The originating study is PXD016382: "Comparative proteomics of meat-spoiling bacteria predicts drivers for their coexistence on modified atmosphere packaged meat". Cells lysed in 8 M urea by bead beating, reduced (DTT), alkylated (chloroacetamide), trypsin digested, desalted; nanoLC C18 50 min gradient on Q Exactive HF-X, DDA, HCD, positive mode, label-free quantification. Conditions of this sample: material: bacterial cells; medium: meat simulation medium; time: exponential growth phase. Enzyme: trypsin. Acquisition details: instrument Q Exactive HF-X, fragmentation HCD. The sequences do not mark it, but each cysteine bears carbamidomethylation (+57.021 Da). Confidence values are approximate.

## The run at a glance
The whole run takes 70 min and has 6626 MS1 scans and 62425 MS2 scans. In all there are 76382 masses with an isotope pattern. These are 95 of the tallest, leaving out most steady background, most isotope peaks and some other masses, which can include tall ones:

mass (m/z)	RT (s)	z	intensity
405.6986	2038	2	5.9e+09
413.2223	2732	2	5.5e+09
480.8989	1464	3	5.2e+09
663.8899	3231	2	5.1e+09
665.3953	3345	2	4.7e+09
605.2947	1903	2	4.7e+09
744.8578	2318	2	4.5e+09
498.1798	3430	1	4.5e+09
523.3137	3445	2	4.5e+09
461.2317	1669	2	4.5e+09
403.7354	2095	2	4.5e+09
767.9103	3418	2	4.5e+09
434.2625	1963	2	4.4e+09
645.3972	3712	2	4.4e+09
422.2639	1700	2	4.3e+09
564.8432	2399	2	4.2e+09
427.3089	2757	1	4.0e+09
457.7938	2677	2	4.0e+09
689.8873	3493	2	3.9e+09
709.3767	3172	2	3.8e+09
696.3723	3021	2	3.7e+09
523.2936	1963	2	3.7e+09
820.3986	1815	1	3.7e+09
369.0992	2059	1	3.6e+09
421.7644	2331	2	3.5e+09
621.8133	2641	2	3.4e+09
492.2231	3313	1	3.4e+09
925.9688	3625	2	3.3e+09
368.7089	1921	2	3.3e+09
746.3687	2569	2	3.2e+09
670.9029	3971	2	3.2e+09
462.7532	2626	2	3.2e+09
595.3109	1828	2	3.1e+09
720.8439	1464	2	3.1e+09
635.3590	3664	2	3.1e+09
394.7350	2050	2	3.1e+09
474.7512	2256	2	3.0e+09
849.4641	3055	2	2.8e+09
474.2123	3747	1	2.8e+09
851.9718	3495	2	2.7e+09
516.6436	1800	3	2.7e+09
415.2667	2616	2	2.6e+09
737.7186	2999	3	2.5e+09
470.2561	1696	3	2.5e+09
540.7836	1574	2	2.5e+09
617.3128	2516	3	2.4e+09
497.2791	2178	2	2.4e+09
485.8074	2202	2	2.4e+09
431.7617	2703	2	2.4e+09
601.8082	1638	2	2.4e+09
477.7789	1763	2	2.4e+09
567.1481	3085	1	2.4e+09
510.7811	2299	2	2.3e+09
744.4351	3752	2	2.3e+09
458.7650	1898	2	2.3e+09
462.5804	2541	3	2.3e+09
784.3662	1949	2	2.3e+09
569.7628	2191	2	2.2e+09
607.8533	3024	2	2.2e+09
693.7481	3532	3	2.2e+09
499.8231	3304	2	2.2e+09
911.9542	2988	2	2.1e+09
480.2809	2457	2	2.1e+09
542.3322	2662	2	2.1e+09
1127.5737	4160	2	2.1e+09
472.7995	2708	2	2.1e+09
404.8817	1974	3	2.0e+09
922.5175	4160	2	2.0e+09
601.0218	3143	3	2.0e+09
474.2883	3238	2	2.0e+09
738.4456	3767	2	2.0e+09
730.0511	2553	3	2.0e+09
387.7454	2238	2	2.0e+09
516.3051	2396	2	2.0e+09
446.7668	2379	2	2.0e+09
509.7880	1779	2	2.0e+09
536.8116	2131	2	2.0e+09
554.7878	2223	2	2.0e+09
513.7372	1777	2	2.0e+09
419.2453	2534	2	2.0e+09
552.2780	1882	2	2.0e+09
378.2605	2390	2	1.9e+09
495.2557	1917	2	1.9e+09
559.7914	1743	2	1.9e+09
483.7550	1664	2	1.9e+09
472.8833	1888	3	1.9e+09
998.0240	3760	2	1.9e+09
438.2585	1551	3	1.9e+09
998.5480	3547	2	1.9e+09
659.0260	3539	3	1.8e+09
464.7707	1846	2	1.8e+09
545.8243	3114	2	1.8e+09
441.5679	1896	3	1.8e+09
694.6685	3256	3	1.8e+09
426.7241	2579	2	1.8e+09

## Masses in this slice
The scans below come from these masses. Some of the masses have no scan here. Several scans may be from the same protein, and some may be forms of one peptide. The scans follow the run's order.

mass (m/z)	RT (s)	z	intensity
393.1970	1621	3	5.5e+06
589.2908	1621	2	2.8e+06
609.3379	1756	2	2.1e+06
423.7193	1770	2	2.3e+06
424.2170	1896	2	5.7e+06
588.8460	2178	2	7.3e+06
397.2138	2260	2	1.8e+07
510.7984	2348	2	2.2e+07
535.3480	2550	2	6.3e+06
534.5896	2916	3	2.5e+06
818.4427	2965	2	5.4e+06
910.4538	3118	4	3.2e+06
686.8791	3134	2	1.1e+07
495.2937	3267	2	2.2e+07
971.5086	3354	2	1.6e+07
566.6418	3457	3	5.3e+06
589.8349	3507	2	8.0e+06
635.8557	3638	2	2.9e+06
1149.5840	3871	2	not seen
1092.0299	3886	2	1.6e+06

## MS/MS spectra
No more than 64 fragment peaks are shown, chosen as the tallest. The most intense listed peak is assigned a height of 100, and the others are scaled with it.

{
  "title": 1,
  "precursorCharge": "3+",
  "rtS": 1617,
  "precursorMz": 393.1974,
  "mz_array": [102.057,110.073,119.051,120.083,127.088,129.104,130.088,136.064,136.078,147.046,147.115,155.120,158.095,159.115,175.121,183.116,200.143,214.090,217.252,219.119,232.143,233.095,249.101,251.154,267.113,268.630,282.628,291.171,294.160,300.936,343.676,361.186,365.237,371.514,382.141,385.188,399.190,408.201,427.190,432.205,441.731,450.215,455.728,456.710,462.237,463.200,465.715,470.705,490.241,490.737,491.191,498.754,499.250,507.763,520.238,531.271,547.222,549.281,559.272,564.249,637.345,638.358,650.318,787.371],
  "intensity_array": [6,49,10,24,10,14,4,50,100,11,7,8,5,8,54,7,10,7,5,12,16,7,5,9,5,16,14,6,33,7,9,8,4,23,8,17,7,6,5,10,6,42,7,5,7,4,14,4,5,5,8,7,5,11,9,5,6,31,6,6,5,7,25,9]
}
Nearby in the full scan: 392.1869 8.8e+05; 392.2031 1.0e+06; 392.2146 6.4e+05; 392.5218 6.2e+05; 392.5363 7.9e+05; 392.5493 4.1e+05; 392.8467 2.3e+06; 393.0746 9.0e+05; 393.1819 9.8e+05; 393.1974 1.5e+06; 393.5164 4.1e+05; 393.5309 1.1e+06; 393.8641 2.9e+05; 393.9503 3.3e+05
Possible identities: {"YNLHTSTEGR": 0.99}
Protein: LacI family DNA-binding transcriptional regulator (RAK27_02820, A0AAW9JPS0)
Ions assigned: y1 = 175.121, y2 = 232.143, y3 = 361.186, y4 = 462.237, y6 = 650.318, y9++ = 507.763, y1-NH3 = 158.095, y7-H2O++ = 385.188, y8-H2O++ = 441.731, y9-H2O++ = 498.754, y9-NH3++ = 499.250, imm E = 102.057, imm H = 110.073, imm Y = 136.078

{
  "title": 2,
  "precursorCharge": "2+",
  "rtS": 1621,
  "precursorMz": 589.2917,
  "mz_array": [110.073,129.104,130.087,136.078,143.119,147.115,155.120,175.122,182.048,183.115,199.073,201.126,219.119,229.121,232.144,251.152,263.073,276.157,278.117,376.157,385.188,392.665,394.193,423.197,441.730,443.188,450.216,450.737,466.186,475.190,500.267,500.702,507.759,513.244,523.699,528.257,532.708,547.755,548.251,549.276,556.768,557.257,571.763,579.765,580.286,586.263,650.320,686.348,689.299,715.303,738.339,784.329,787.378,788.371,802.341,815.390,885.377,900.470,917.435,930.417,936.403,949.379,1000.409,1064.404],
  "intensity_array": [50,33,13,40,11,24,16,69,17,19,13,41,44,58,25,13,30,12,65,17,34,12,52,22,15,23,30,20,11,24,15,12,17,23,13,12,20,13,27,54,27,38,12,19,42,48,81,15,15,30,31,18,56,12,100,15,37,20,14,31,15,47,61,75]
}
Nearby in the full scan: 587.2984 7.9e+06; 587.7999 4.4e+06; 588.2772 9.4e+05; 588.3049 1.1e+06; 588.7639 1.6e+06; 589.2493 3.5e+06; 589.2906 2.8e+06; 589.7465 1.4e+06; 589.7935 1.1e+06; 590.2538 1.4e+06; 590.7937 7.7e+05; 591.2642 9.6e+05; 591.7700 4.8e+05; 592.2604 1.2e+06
The same neutral mass as scan 1, in a different charge state and at about the same time. Shared peaks include scan 1's y1, y2, y6 and y9++.
Possible identities: {"YNLHTSTEGR": 0.99}
Protein: LacI family DNA-binding transcriptional regulator (RAK27_02820, A0AAW9JPS0)
Ions assigned: y1 = 175.122, y2 = 232.144, y5 = 549.276, y6 = 650.320, y7 = 787.378, y7++ = 394.193, y8 = 900.470, y8++ = 450.737, y9++ = 507.759, b2 = 278.117, y7-H2O++ = 385.188, y8-H2O++ = 441.730, parent-H2O++ = 580.286, imm H = 110.073, imm Y = 136.078
Probable second peptide in the scan: IDM(ox)SEYM(ox)EK, charge 2, m/z 589.25; its peaks: y1 = 147.115, b2 = 229.121, y2 = 276.157, b3 = 376.157, y3 = 423.197, y4 = 586.263, y5 = 715.303, y6 = 802.341, y7 = 949.379, y8 = 1064.404

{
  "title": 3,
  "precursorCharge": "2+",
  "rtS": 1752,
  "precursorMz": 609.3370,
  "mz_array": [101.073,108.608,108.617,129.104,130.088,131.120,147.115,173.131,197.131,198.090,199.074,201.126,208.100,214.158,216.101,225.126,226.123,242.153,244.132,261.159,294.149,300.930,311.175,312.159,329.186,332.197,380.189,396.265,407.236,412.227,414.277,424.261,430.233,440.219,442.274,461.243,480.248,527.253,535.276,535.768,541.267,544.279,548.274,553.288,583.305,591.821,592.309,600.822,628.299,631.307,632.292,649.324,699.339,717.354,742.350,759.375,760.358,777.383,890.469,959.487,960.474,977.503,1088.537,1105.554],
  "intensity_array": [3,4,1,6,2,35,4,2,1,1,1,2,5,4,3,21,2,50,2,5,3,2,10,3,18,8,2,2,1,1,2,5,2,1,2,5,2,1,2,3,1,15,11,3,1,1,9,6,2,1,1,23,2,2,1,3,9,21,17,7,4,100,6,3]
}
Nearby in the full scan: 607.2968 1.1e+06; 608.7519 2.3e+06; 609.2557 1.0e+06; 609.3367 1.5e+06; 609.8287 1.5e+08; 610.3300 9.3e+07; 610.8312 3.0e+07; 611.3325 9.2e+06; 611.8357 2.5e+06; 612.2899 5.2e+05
Possible identities: not identified

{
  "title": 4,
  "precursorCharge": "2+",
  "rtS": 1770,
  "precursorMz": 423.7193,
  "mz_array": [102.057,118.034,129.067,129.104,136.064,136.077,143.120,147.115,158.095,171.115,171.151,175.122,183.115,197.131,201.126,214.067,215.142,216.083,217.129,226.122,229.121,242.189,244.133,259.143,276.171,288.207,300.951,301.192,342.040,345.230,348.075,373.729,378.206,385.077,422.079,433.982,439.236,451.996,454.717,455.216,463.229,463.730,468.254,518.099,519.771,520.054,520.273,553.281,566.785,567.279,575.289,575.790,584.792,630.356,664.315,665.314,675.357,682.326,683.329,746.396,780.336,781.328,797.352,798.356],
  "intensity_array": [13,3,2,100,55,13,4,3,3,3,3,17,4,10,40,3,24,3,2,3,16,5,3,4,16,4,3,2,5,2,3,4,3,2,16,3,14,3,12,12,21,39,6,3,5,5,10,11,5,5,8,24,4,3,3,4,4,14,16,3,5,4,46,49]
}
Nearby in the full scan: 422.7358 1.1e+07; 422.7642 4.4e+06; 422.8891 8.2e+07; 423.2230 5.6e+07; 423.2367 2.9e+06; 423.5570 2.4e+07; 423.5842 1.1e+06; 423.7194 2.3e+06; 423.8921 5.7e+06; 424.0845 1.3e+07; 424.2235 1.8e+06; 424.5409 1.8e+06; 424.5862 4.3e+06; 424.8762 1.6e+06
Possible identities: unknown

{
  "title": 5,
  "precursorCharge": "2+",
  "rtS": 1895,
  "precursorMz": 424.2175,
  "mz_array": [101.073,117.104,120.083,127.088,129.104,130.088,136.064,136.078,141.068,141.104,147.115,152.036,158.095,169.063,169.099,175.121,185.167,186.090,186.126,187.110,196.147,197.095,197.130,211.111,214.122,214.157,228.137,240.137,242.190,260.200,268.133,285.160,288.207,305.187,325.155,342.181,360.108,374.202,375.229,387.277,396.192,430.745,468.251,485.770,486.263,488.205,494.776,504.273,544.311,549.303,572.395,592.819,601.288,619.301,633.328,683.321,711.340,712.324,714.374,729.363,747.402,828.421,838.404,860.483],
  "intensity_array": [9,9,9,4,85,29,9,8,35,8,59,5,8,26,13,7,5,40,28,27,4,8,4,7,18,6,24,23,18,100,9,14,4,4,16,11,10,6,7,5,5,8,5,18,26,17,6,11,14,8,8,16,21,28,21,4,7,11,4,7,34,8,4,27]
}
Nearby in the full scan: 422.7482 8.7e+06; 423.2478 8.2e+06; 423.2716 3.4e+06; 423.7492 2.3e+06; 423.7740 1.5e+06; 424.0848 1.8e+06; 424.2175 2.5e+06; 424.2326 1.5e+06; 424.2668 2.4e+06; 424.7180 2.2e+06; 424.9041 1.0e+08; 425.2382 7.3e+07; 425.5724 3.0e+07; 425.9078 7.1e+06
Possible identities: unidentified

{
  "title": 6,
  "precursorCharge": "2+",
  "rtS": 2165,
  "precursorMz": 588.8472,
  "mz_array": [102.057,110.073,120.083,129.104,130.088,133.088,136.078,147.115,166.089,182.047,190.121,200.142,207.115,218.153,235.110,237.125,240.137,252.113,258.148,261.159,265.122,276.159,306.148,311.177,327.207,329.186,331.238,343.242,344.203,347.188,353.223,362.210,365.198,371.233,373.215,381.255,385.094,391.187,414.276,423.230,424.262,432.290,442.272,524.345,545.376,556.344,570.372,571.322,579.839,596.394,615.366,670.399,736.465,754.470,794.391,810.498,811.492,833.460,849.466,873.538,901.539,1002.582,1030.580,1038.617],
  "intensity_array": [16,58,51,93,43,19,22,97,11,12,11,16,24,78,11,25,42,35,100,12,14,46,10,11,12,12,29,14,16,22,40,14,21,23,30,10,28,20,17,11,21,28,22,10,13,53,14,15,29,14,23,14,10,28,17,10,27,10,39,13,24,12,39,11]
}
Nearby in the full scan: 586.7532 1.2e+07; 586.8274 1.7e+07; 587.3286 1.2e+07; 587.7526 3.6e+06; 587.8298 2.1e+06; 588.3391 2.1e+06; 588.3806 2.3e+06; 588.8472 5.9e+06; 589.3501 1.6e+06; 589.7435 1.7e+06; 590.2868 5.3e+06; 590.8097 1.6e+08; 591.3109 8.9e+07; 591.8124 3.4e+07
Possible identities: {"RLVVQGTFEK": 0.99}
Protein: Class A sortase (RAK27_02990, A0AAW9JVV5)
Ions assigned: y1 = 147.115, y2 = 276.159, y3 = 423.230, b5 = 596.394, b7 = 754.470, b8 = 901.539, b9 = 1030.580, y1-H2O = 129.104, y1-NH3 = 130.088, y2-H2O = 258.148, y9-H2O = 1002.582, b8-H2O++ = 442.272, a8 = 873.538, parent-H2O++ = 579.839, int. GTF = 306.148, int. VVQ = 327.207, imm E = 102.057, imm F = 120.083

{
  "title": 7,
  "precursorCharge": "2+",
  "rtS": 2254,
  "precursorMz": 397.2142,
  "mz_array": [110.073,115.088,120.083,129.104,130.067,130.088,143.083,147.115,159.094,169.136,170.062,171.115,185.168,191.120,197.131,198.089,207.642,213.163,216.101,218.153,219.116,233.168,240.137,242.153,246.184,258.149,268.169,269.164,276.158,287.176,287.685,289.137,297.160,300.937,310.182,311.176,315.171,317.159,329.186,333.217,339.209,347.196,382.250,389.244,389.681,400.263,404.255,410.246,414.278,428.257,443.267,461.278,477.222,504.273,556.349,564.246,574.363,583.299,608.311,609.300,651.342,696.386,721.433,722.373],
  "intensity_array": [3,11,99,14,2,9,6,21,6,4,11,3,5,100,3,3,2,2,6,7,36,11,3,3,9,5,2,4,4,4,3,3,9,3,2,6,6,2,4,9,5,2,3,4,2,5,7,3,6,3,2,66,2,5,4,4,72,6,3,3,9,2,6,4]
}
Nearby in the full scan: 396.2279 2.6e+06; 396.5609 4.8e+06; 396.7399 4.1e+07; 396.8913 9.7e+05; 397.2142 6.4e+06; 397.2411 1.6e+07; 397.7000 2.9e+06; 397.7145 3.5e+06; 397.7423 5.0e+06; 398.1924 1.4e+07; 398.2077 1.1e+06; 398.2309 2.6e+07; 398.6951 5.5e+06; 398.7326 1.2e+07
Possible identities: {"AAFDIEK": 0.99}
Protein: Class A sortase (RAK27_02990, A0AAW9JVV5)
Ions assigned: y1 = 147.115, y2 = 276.158, y3 = 389.244, y4 = 504.273, y5 = 651.342, y6 = 722.373, b2 = 143.083, y1-H2O = 129.104, y1-NH3 = 130.088, y2-H2O = 258.149, a2 = 115.088, imm F = 120.083

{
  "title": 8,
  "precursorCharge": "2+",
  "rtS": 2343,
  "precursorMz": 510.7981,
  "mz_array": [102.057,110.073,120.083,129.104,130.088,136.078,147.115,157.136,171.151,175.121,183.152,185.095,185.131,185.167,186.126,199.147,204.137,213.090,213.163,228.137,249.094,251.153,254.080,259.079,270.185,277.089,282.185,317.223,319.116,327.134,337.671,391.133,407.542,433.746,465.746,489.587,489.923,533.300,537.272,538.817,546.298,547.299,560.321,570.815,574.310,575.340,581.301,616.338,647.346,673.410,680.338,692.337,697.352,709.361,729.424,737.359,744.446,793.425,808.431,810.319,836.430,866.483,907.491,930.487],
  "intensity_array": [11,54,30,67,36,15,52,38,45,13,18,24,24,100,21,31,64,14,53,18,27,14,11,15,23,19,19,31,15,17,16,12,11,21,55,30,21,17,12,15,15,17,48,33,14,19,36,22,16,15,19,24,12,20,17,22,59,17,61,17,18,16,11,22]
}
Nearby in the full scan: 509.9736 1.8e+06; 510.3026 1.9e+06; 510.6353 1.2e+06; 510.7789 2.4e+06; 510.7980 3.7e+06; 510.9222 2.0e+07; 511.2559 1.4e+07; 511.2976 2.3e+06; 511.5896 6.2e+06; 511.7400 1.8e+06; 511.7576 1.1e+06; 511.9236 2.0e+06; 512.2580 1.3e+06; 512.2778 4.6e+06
Possible identities: {"LVVQGTFEK": 0.99}
Protein: Class A sortase (RAK27_02990, A0AAW9JVV5)
Ions assigned: y1 = 147.115, y5 = 581.301, y6 = 709.361, y7 = 808.431, b2 = 213.163, y1-H2O = 129.104, y1-NH3 = 130.088, y6-NH3 = 692.337, a2 = 185.167, imm E = 102.057, imm F = 120.083

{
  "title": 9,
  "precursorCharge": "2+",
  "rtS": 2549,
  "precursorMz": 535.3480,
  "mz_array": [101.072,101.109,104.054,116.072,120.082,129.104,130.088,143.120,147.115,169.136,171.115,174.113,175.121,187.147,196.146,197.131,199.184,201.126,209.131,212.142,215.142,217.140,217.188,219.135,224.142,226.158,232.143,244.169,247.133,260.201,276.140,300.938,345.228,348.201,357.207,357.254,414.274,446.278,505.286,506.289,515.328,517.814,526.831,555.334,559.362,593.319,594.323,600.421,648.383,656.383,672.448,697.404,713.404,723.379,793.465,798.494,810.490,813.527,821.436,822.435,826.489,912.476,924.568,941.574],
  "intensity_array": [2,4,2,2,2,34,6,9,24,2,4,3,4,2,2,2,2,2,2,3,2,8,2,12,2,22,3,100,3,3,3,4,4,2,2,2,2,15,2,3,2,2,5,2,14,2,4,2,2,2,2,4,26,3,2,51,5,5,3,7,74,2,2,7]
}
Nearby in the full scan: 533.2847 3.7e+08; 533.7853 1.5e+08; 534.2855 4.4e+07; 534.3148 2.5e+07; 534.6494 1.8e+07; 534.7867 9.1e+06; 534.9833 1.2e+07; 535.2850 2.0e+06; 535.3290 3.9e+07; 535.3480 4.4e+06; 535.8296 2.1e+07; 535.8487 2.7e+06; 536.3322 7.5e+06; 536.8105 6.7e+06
Possible identities: {"KQAQQLLIK": 0.90}
Protein: N-acetylmuramic acid 6-phosphate etherase (murQ, A0AAW9JZA0)
Ions assigned: y1 = 147.115, y2 = 260.201, y7 = 813.527, y8 = 941.574, b6 = 697.404, b7 = 810.490, y1-H2O = 129.104, y1-NH3 = 130.088, y8-NH3 = 924.568, b7-NH3 = 793.465, a1 = 101.109, parent-NH3++ = 526.831, imm Q = 101.072

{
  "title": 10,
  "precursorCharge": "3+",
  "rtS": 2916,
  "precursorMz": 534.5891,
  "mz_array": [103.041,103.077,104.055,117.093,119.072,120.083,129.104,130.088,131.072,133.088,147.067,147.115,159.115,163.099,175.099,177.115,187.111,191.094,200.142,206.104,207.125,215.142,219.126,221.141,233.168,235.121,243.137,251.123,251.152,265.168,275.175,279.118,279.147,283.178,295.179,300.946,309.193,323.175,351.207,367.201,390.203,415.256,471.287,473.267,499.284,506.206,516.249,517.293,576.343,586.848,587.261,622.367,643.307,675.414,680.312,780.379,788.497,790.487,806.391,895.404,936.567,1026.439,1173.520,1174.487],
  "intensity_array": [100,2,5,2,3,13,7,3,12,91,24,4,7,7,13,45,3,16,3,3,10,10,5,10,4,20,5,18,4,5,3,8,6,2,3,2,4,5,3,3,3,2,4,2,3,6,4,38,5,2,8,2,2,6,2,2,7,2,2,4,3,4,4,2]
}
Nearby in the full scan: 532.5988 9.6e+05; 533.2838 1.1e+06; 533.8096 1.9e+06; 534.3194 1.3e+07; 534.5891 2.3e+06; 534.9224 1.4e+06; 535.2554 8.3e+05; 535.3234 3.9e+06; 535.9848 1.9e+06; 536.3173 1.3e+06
Possible identities: {"IESVFMDHYEGFK": 0.90}
Protein: LacI family DNA-binding transcriptional regulator (RAK27_02820, A0AAW9JPS0)
Ions assigned: y1 = 147.115, y3 = 351.207, y6 = 780.379, y7 = 895.404, y8 = 1026.439, y9 = 1173.520, y9++ = 587.261, y11++ = 680.312, b2 = 243.137, y1-H2O = 129.104, y1-NH3 = 130.088, a2 = 215.142, imm M = 104.055, imm F = 120.083

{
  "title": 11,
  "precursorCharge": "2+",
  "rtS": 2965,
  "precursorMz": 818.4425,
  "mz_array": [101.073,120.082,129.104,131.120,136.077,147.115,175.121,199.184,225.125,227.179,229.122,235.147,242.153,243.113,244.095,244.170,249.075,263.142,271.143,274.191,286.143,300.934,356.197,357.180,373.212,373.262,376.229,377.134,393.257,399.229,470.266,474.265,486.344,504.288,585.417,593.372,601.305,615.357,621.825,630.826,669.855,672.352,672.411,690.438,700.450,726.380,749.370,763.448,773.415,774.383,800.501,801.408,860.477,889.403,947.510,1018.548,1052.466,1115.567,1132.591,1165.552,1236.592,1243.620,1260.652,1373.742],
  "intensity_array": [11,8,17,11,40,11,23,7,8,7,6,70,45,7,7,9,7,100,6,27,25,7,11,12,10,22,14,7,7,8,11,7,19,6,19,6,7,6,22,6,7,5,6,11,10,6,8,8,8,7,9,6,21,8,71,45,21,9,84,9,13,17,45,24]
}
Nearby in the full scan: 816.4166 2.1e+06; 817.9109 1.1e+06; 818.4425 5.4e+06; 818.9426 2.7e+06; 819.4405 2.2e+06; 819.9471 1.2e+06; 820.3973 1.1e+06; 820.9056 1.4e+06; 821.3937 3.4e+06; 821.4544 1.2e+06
Possible identities: {"YVIQNASCDVLVVR": 0.99}
Protein: Universal stress protein (RAK27_07075, A0AAW9JS30)
Ions assigned: y1 = 175.121, y2 = 274.191, y3 = 373.262, y4 = 486.344, y5 = 585.417, y6 = 700.450, y7 = 860.477, y8 = 947.510, y9 = 1018.548, y10 = 1132.591, y11 = 1260.652, y11++ = 630.826, y12 = 1373.742, b2 = 263.142, b3 = 376.229, b4 = 504.288, y10-NH3 = 1115.567, y11-NH3 = 1243.620, y11-H2O++ = 621.825, b5-NH3 = 601.305, a2 = 235.147, int. IQ = 242.153, int. QN = 243.113, int. IQN = 356.197, imm Q = 101.073, imm Y = 136.077

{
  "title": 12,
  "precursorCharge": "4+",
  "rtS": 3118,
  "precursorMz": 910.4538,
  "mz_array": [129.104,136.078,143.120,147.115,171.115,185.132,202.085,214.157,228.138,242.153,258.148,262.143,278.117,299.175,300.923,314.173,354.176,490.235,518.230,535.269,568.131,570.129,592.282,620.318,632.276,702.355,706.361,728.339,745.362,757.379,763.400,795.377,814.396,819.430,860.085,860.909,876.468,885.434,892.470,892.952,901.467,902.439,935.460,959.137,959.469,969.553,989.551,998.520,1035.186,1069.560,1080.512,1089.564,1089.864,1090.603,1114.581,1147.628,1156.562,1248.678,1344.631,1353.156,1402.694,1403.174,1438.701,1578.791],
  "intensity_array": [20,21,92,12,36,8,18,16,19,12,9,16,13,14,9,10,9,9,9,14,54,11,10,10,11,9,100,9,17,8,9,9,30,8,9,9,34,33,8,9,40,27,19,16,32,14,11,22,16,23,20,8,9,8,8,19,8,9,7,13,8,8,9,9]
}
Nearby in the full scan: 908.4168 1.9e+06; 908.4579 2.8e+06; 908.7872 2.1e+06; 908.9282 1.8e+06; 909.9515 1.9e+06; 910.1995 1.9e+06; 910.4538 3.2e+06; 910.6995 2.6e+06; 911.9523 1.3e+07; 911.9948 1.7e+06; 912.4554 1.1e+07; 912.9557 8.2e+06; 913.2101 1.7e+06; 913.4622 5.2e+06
Possible identities: {"GISNYNLAVGAGTMKPDQVMGEGNYALAGHNMIDK via the M+2 peak": 0.85}
Protein: Class A sortase (RAK27_02990, A0AAW9JVV5)
Ions assigned: y1 = 147.115, y2 = 262.143, y5 = 620.318, y6 = 757.379, y7 = 814.396, y8 = 885.434, y9 = 998.520, y10 = 1069.560, y13++ = 702.355, y15++ = 795.377, y16++ = 860.909, y20++ = 1080.512, y26++ = 1353.156, y26+++ = 902.439, y27++ = 1402.694, y27+++ = 935.460, y28+++ = 959.137, b2 = 171.115, b3 = 258.148, y1-H2O = 129.104, y26-NH3++ = 1344.631, b4-H2O = 354.176, b5-NH3 = 518.230, b6-NH3 = 632.276, b7-NH3 = 745.362, b28-H2O++ = 1403.174, a2 = 143.120, int. LA = 185.132, int. SN = 202.085, int. NL = 228.138, int. LAG = 242.153, int. NY = 278.117, int. NLA = 299.175, imm Y = 136.078, y28+++ M+1 = 959.469

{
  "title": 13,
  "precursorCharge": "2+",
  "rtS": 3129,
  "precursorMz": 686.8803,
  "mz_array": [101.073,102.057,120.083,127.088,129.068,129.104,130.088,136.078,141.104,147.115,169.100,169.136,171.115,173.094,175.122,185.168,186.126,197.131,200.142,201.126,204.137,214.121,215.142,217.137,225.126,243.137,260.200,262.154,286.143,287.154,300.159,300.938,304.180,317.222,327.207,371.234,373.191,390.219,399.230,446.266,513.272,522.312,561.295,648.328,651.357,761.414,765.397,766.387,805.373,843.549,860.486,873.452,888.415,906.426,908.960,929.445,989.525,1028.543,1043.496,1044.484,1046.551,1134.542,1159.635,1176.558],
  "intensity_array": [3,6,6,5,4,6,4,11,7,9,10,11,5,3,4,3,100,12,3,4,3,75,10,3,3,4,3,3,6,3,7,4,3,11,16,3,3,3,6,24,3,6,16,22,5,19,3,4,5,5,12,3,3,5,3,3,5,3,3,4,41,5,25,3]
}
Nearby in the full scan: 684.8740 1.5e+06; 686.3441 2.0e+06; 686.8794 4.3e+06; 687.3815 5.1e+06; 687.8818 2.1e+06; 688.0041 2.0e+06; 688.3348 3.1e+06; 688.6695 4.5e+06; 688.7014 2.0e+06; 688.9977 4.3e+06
Possible identities: unknown

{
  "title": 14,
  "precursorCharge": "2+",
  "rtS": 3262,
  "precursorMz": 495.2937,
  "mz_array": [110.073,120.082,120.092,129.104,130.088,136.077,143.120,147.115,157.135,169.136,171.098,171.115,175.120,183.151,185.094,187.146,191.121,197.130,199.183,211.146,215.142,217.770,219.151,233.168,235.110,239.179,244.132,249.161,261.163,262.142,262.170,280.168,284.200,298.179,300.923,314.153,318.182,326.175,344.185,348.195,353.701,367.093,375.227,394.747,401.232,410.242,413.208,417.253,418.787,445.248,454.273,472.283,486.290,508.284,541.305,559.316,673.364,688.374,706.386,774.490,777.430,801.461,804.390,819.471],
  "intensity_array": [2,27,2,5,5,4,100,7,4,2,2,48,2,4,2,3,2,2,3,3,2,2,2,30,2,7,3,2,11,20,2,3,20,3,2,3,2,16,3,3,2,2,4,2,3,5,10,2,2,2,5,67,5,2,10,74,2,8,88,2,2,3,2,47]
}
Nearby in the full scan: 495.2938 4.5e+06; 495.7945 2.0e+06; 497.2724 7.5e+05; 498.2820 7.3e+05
Possible identities: {"GLLFSPLDK": 0.99}
Protein: Class A sortase (RAK27_02990, A0AAW9JVV5)
Ions assigned: y1 = 147.115, y2 = 262.142, y3 = 375.227, y4 = 472.283, y5 = 559.316, y6 = 706.386, y6++ = 353.701, y7 = 819.471, y7++ = 410.242, b2 = 171.115, b3 = 284.200, y1-H2O = 129.104, y1-NH3 = 130.088, y2-H2O = 244.132, y4-H2O = 454.273, y5-H2O = 541.305, y6-H2O = 688.374, y7-H2O = 801.461, y7-H2O++ = 401.232, a2 = 143.120, parent-H2O++ = 486.290, int. PL-CO = 183.151, int. SP = 185.094, int. PL = 211.146, int. LF-CO = 233.168, int. FS = 235.110, int. LF = 261.163, int. SPL-H2O = 280.168, int. SPL = 298.179, int. PLD = 326.175, int. LFS = 348.195, int. SPLD = 413.208, int. LFSP = 445.248, imm F = 120.082

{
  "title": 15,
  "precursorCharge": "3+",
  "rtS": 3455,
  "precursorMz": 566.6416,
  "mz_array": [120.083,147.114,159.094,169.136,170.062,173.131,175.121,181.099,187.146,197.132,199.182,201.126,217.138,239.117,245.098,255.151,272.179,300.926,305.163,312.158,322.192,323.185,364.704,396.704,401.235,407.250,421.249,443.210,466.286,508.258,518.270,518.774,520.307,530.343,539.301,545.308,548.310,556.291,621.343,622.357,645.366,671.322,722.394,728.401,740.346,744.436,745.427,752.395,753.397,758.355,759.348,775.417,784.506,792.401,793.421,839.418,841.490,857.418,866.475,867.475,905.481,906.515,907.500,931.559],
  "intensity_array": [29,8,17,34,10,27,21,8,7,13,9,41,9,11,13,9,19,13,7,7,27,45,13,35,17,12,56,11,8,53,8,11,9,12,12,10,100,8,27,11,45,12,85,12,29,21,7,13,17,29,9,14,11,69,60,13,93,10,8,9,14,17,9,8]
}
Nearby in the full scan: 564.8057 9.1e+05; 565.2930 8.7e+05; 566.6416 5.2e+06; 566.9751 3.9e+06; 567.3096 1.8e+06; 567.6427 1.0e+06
Possible identities: unknown

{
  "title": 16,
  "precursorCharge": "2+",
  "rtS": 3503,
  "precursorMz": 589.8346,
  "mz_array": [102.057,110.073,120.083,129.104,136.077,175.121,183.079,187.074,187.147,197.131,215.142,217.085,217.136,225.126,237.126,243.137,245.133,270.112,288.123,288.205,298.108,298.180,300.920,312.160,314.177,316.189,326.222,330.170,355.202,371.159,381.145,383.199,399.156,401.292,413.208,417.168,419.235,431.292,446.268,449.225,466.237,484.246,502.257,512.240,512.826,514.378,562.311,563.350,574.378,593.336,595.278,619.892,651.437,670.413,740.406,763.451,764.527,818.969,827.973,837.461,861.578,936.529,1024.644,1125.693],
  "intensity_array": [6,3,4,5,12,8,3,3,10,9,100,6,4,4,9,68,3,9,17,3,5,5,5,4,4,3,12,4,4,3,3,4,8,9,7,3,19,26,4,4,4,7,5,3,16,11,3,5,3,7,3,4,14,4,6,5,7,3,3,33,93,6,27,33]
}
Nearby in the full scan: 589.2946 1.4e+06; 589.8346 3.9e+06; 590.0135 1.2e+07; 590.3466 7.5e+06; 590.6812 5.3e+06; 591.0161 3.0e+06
Possible identities: {"EIVPFFGIEK": 0.99}
Protein: LacI family DNA-binding transcriptional regulator (RAK27_02820, A0AAW9JPS0)
Ions assigned: y4 = 446.268, y5 = 593.336, y6 = 740.406, y7 = 837.461, y7++ = 419.235, y8 = 936.529, b2 = 243.137, y1-H2O = 129.104, b2-H2O = 225.126, a1 = 102.057, a2 = 215.142, int. PFFG = 449.225, int. PFFGI = 562.311, imm F = 120.083

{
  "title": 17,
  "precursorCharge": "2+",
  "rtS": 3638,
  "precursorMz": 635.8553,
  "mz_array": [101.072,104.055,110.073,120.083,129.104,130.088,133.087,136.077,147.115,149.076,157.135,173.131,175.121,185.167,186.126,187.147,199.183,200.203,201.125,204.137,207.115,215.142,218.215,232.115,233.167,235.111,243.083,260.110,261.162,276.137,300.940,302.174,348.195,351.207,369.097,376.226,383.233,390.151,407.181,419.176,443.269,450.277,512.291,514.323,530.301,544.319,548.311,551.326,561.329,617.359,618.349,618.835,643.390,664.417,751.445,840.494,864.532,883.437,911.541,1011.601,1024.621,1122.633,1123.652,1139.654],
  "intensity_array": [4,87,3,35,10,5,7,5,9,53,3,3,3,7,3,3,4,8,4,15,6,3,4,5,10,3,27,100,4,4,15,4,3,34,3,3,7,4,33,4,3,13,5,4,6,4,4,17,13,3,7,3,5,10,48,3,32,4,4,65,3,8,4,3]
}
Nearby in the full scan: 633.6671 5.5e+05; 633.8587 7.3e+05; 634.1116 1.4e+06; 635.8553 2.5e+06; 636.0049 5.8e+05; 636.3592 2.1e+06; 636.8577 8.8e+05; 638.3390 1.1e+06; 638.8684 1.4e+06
Possible identities: {"MQFISLTVFGK": 0.99}
Protein: MarR family transcriptional regulator (RAK27_04425, A0AAW9JN95)
Ions assigned: y1 = 147.115, y2 = 204.137, y3 = 351.207, y4 = 450.277, y5 = 551.326, y6 = 664.417, y7 = 751.445, y7++ = 376.226, y8 = 864.532, y9 = 1011.601, y10 = 1139.654, b2 = 260.110, b3 = 407.181, y1-H2O = 129.104, y1-NH3 = 130.088, y2-H2O = 186.126, y10-NH3 = 1122.633, y10-H2O++ = 561.329, b2-NH3 = 243.083, b3-NH3 = 390.151, a2 = 232.115, int. IS-CO = 173.131, int. LT-CO = 187.147, int. IS = 201.125, int. LT = 215.142, int. FI-CO = 233.167, int. FI = 261.162, int. QF = 276.137, int. SLT = 302.174, int. FIS = 348.195, imm Q = 101.072, imm M = 104.055, imm F = 120.083

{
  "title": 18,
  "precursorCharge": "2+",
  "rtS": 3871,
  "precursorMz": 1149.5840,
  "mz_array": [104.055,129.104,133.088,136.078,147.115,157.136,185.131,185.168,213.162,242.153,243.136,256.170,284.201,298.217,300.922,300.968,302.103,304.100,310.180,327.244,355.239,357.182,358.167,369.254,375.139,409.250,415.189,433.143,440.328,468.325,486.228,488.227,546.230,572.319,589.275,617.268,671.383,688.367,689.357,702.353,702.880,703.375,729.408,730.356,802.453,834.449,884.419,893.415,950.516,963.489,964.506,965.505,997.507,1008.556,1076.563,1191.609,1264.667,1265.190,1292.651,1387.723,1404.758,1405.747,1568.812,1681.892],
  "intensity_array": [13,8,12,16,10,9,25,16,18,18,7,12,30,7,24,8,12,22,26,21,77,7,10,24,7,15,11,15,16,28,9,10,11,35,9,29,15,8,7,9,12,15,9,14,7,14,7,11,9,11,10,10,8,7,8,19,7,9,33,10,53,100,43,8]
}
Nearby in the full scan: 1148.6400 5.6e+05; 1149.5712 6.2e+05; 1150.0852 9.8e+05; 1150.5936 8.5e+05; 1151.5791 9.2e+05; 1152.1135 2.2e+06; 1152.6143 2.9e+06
Possible identities: {"LAMGDEIYLTDLEYVYVYK": 0.99}
Protein: Class A sortase (RAK27_02990, A0AAW9JVV5)
Ions assigned: y1 = 147.115, y2 = 310.180, y3 = 409.250, y4 = 572.319, y5 = 671.383, y6 = 834.449, y7 = 963.489, y8 = 1076.563, y9 = 1191.609, y10 = 1292.651, y11 = 1405.747, y11++ = 703.375, y12 = 1568.812, y13 = 1681.892, b2 = 185.131, b5 = 488.227, b6 = 617.268, b7 = 730.356, b8 = 893.415, y1-H2O = 129.104, y11-H2O = 1387.723, a2 = 157.136, a6 = 589.275, a7 = 702.353, int. EI = 243.136, int. GDE = 302.103, int. MGD = 304.100, int. DEI = 358.167, int. AMGD = 375.139, int. GDEI = 415.189, int. MGDE = 433.143, imm M = 104.055, imm Y = 136.078

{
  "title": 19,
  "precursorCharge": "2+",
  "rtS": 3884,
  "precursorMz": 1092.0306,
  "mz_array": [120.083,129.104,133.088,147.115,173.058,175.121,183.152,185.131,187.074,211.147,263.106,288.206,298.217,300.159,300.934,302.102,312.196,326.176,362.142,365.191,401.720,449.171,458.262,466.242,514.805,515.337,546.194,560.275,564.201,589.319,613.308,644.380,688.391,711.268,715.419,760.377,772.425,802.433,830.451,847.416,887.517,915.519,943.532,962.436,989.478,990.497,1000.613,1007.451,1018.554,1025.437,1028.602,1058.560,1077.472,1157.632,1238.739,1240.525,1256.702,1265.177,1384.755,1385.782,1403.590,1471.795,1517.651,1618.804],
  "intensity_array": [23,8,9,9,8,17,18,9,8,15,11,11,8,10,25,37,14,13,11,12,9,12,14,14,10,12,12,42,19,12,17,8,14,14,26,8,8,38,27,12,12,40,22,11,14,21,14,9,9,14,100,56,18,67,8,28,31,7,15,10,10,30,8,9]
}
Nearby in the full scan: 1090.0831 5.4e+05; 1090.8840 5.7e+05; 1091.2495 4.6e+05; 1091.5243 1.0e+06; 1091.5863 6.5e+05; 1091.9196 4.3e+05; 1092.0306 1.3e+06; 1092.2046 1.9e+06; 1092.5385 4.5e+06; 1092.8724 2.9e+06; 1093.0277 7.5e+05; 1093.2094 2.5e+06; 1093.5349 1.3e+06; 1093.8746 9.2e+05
Possible identities: {"DGEFDFSQVVDLDAENIIR via the M+1 peak": 0.99}
Protein: Class A sortase (RAK27_02990, A0AAW9JVV5)
Ions assigned: y1 = 175.121, y2 = 288.206, y4 = 515.337, y5 = 644.380, y6 = 715.419, y7 = 830.451, y8 = 943.532, y9 = 1058.560, y10 = 1157.632, y11 = 1256.702, y12 = 1384.755, y13 = 1471.795, b2 = 173.058, b3 = 302.102, b4 = 449.171, b5 = 564.201, b6 = 711.268, b9 = 1025.437, b5-H2O = 546.194, int. LDA = 300.159, imm F = 120.083

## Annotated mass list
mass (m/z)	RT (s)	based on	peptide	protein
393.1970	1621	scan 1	YNLHTSTEGR	LacI family DNA-binding transcriptional regulator (A0AAW9JPS0)
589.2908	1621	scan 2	YNLHTSTEGR	LacI family DNA-binding transcriptional regulator (A0AAW9JPS0)
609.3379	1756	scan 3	not assigned	-
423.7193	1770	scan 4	not assigned	-
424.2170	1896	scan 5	not assigned	-
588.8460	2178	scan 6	RLVVQGTFEK	Class A sortase (A0AAW9JVV5)
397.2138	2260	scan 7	AAFDIEK	Class A sortase (A0AAW9JVV5)
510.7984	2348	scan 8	LVVQGTFEK	Class A sortase (A0AAW9JVV5)
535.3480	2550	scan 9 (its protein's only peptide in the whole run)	KQAQQLLIK	murQ (rests on one peptide)
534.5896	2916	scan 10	IESVFMDHYEGFK	LacI family DNA-binding transcriptional regulator (A0AAW9JPS0)
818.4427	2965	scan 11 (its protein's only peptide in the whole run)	YVIQNASCDVLVVR	Universal stress protein (A0AAW9JS30) (rests on one peptide)
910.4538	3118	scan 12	GISNYNLAVGAGTMKPDQVMGEGNYALAGHNMIDK via the M+2 peak	Class A sortase (A0AAW9JVV5)
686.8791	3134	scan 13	not assigned	-
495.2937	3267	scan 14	GLLFSPLDK	Class A sortase (A0AAW9JVV5)
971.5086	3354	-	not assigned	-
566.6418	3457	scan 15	not assigned	-
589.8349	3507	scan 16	EIVPFFGIEK	LacI family DNA-binding transcriptional regulator (A0AAW9JPS0)
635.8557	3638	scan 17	MQFISLTVFGK	MarR family transcriptional regulator (A0AAW9JN95)
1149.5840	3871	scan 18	LAMGDEIYLTDLEYVYVYK	Class A sortase (A0AAW9JVV5)
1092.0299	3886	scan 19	DGEFDFSQVVDLDAENIIR via the M+1 peak	Class A sortase (A0AAW9JVV5)

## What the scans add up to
- Scans 1, 2, 10 and 16: 3 peptides of LacI family DNA-binding transcriptional regulator (RAK27_02820, A0AAW9JPS0). These scans cover residues 150-162, 175-184 and 213-222 of its 322 residues.
- Scans 6, 7, 8, 12, 14, 18 and 19: 7 peptides of Class A sortase (RAK27_02990, A0AAW9JVV5). These scans cover residues 69-87, 115-177, 213-222 and 235-241 of its 244 residues.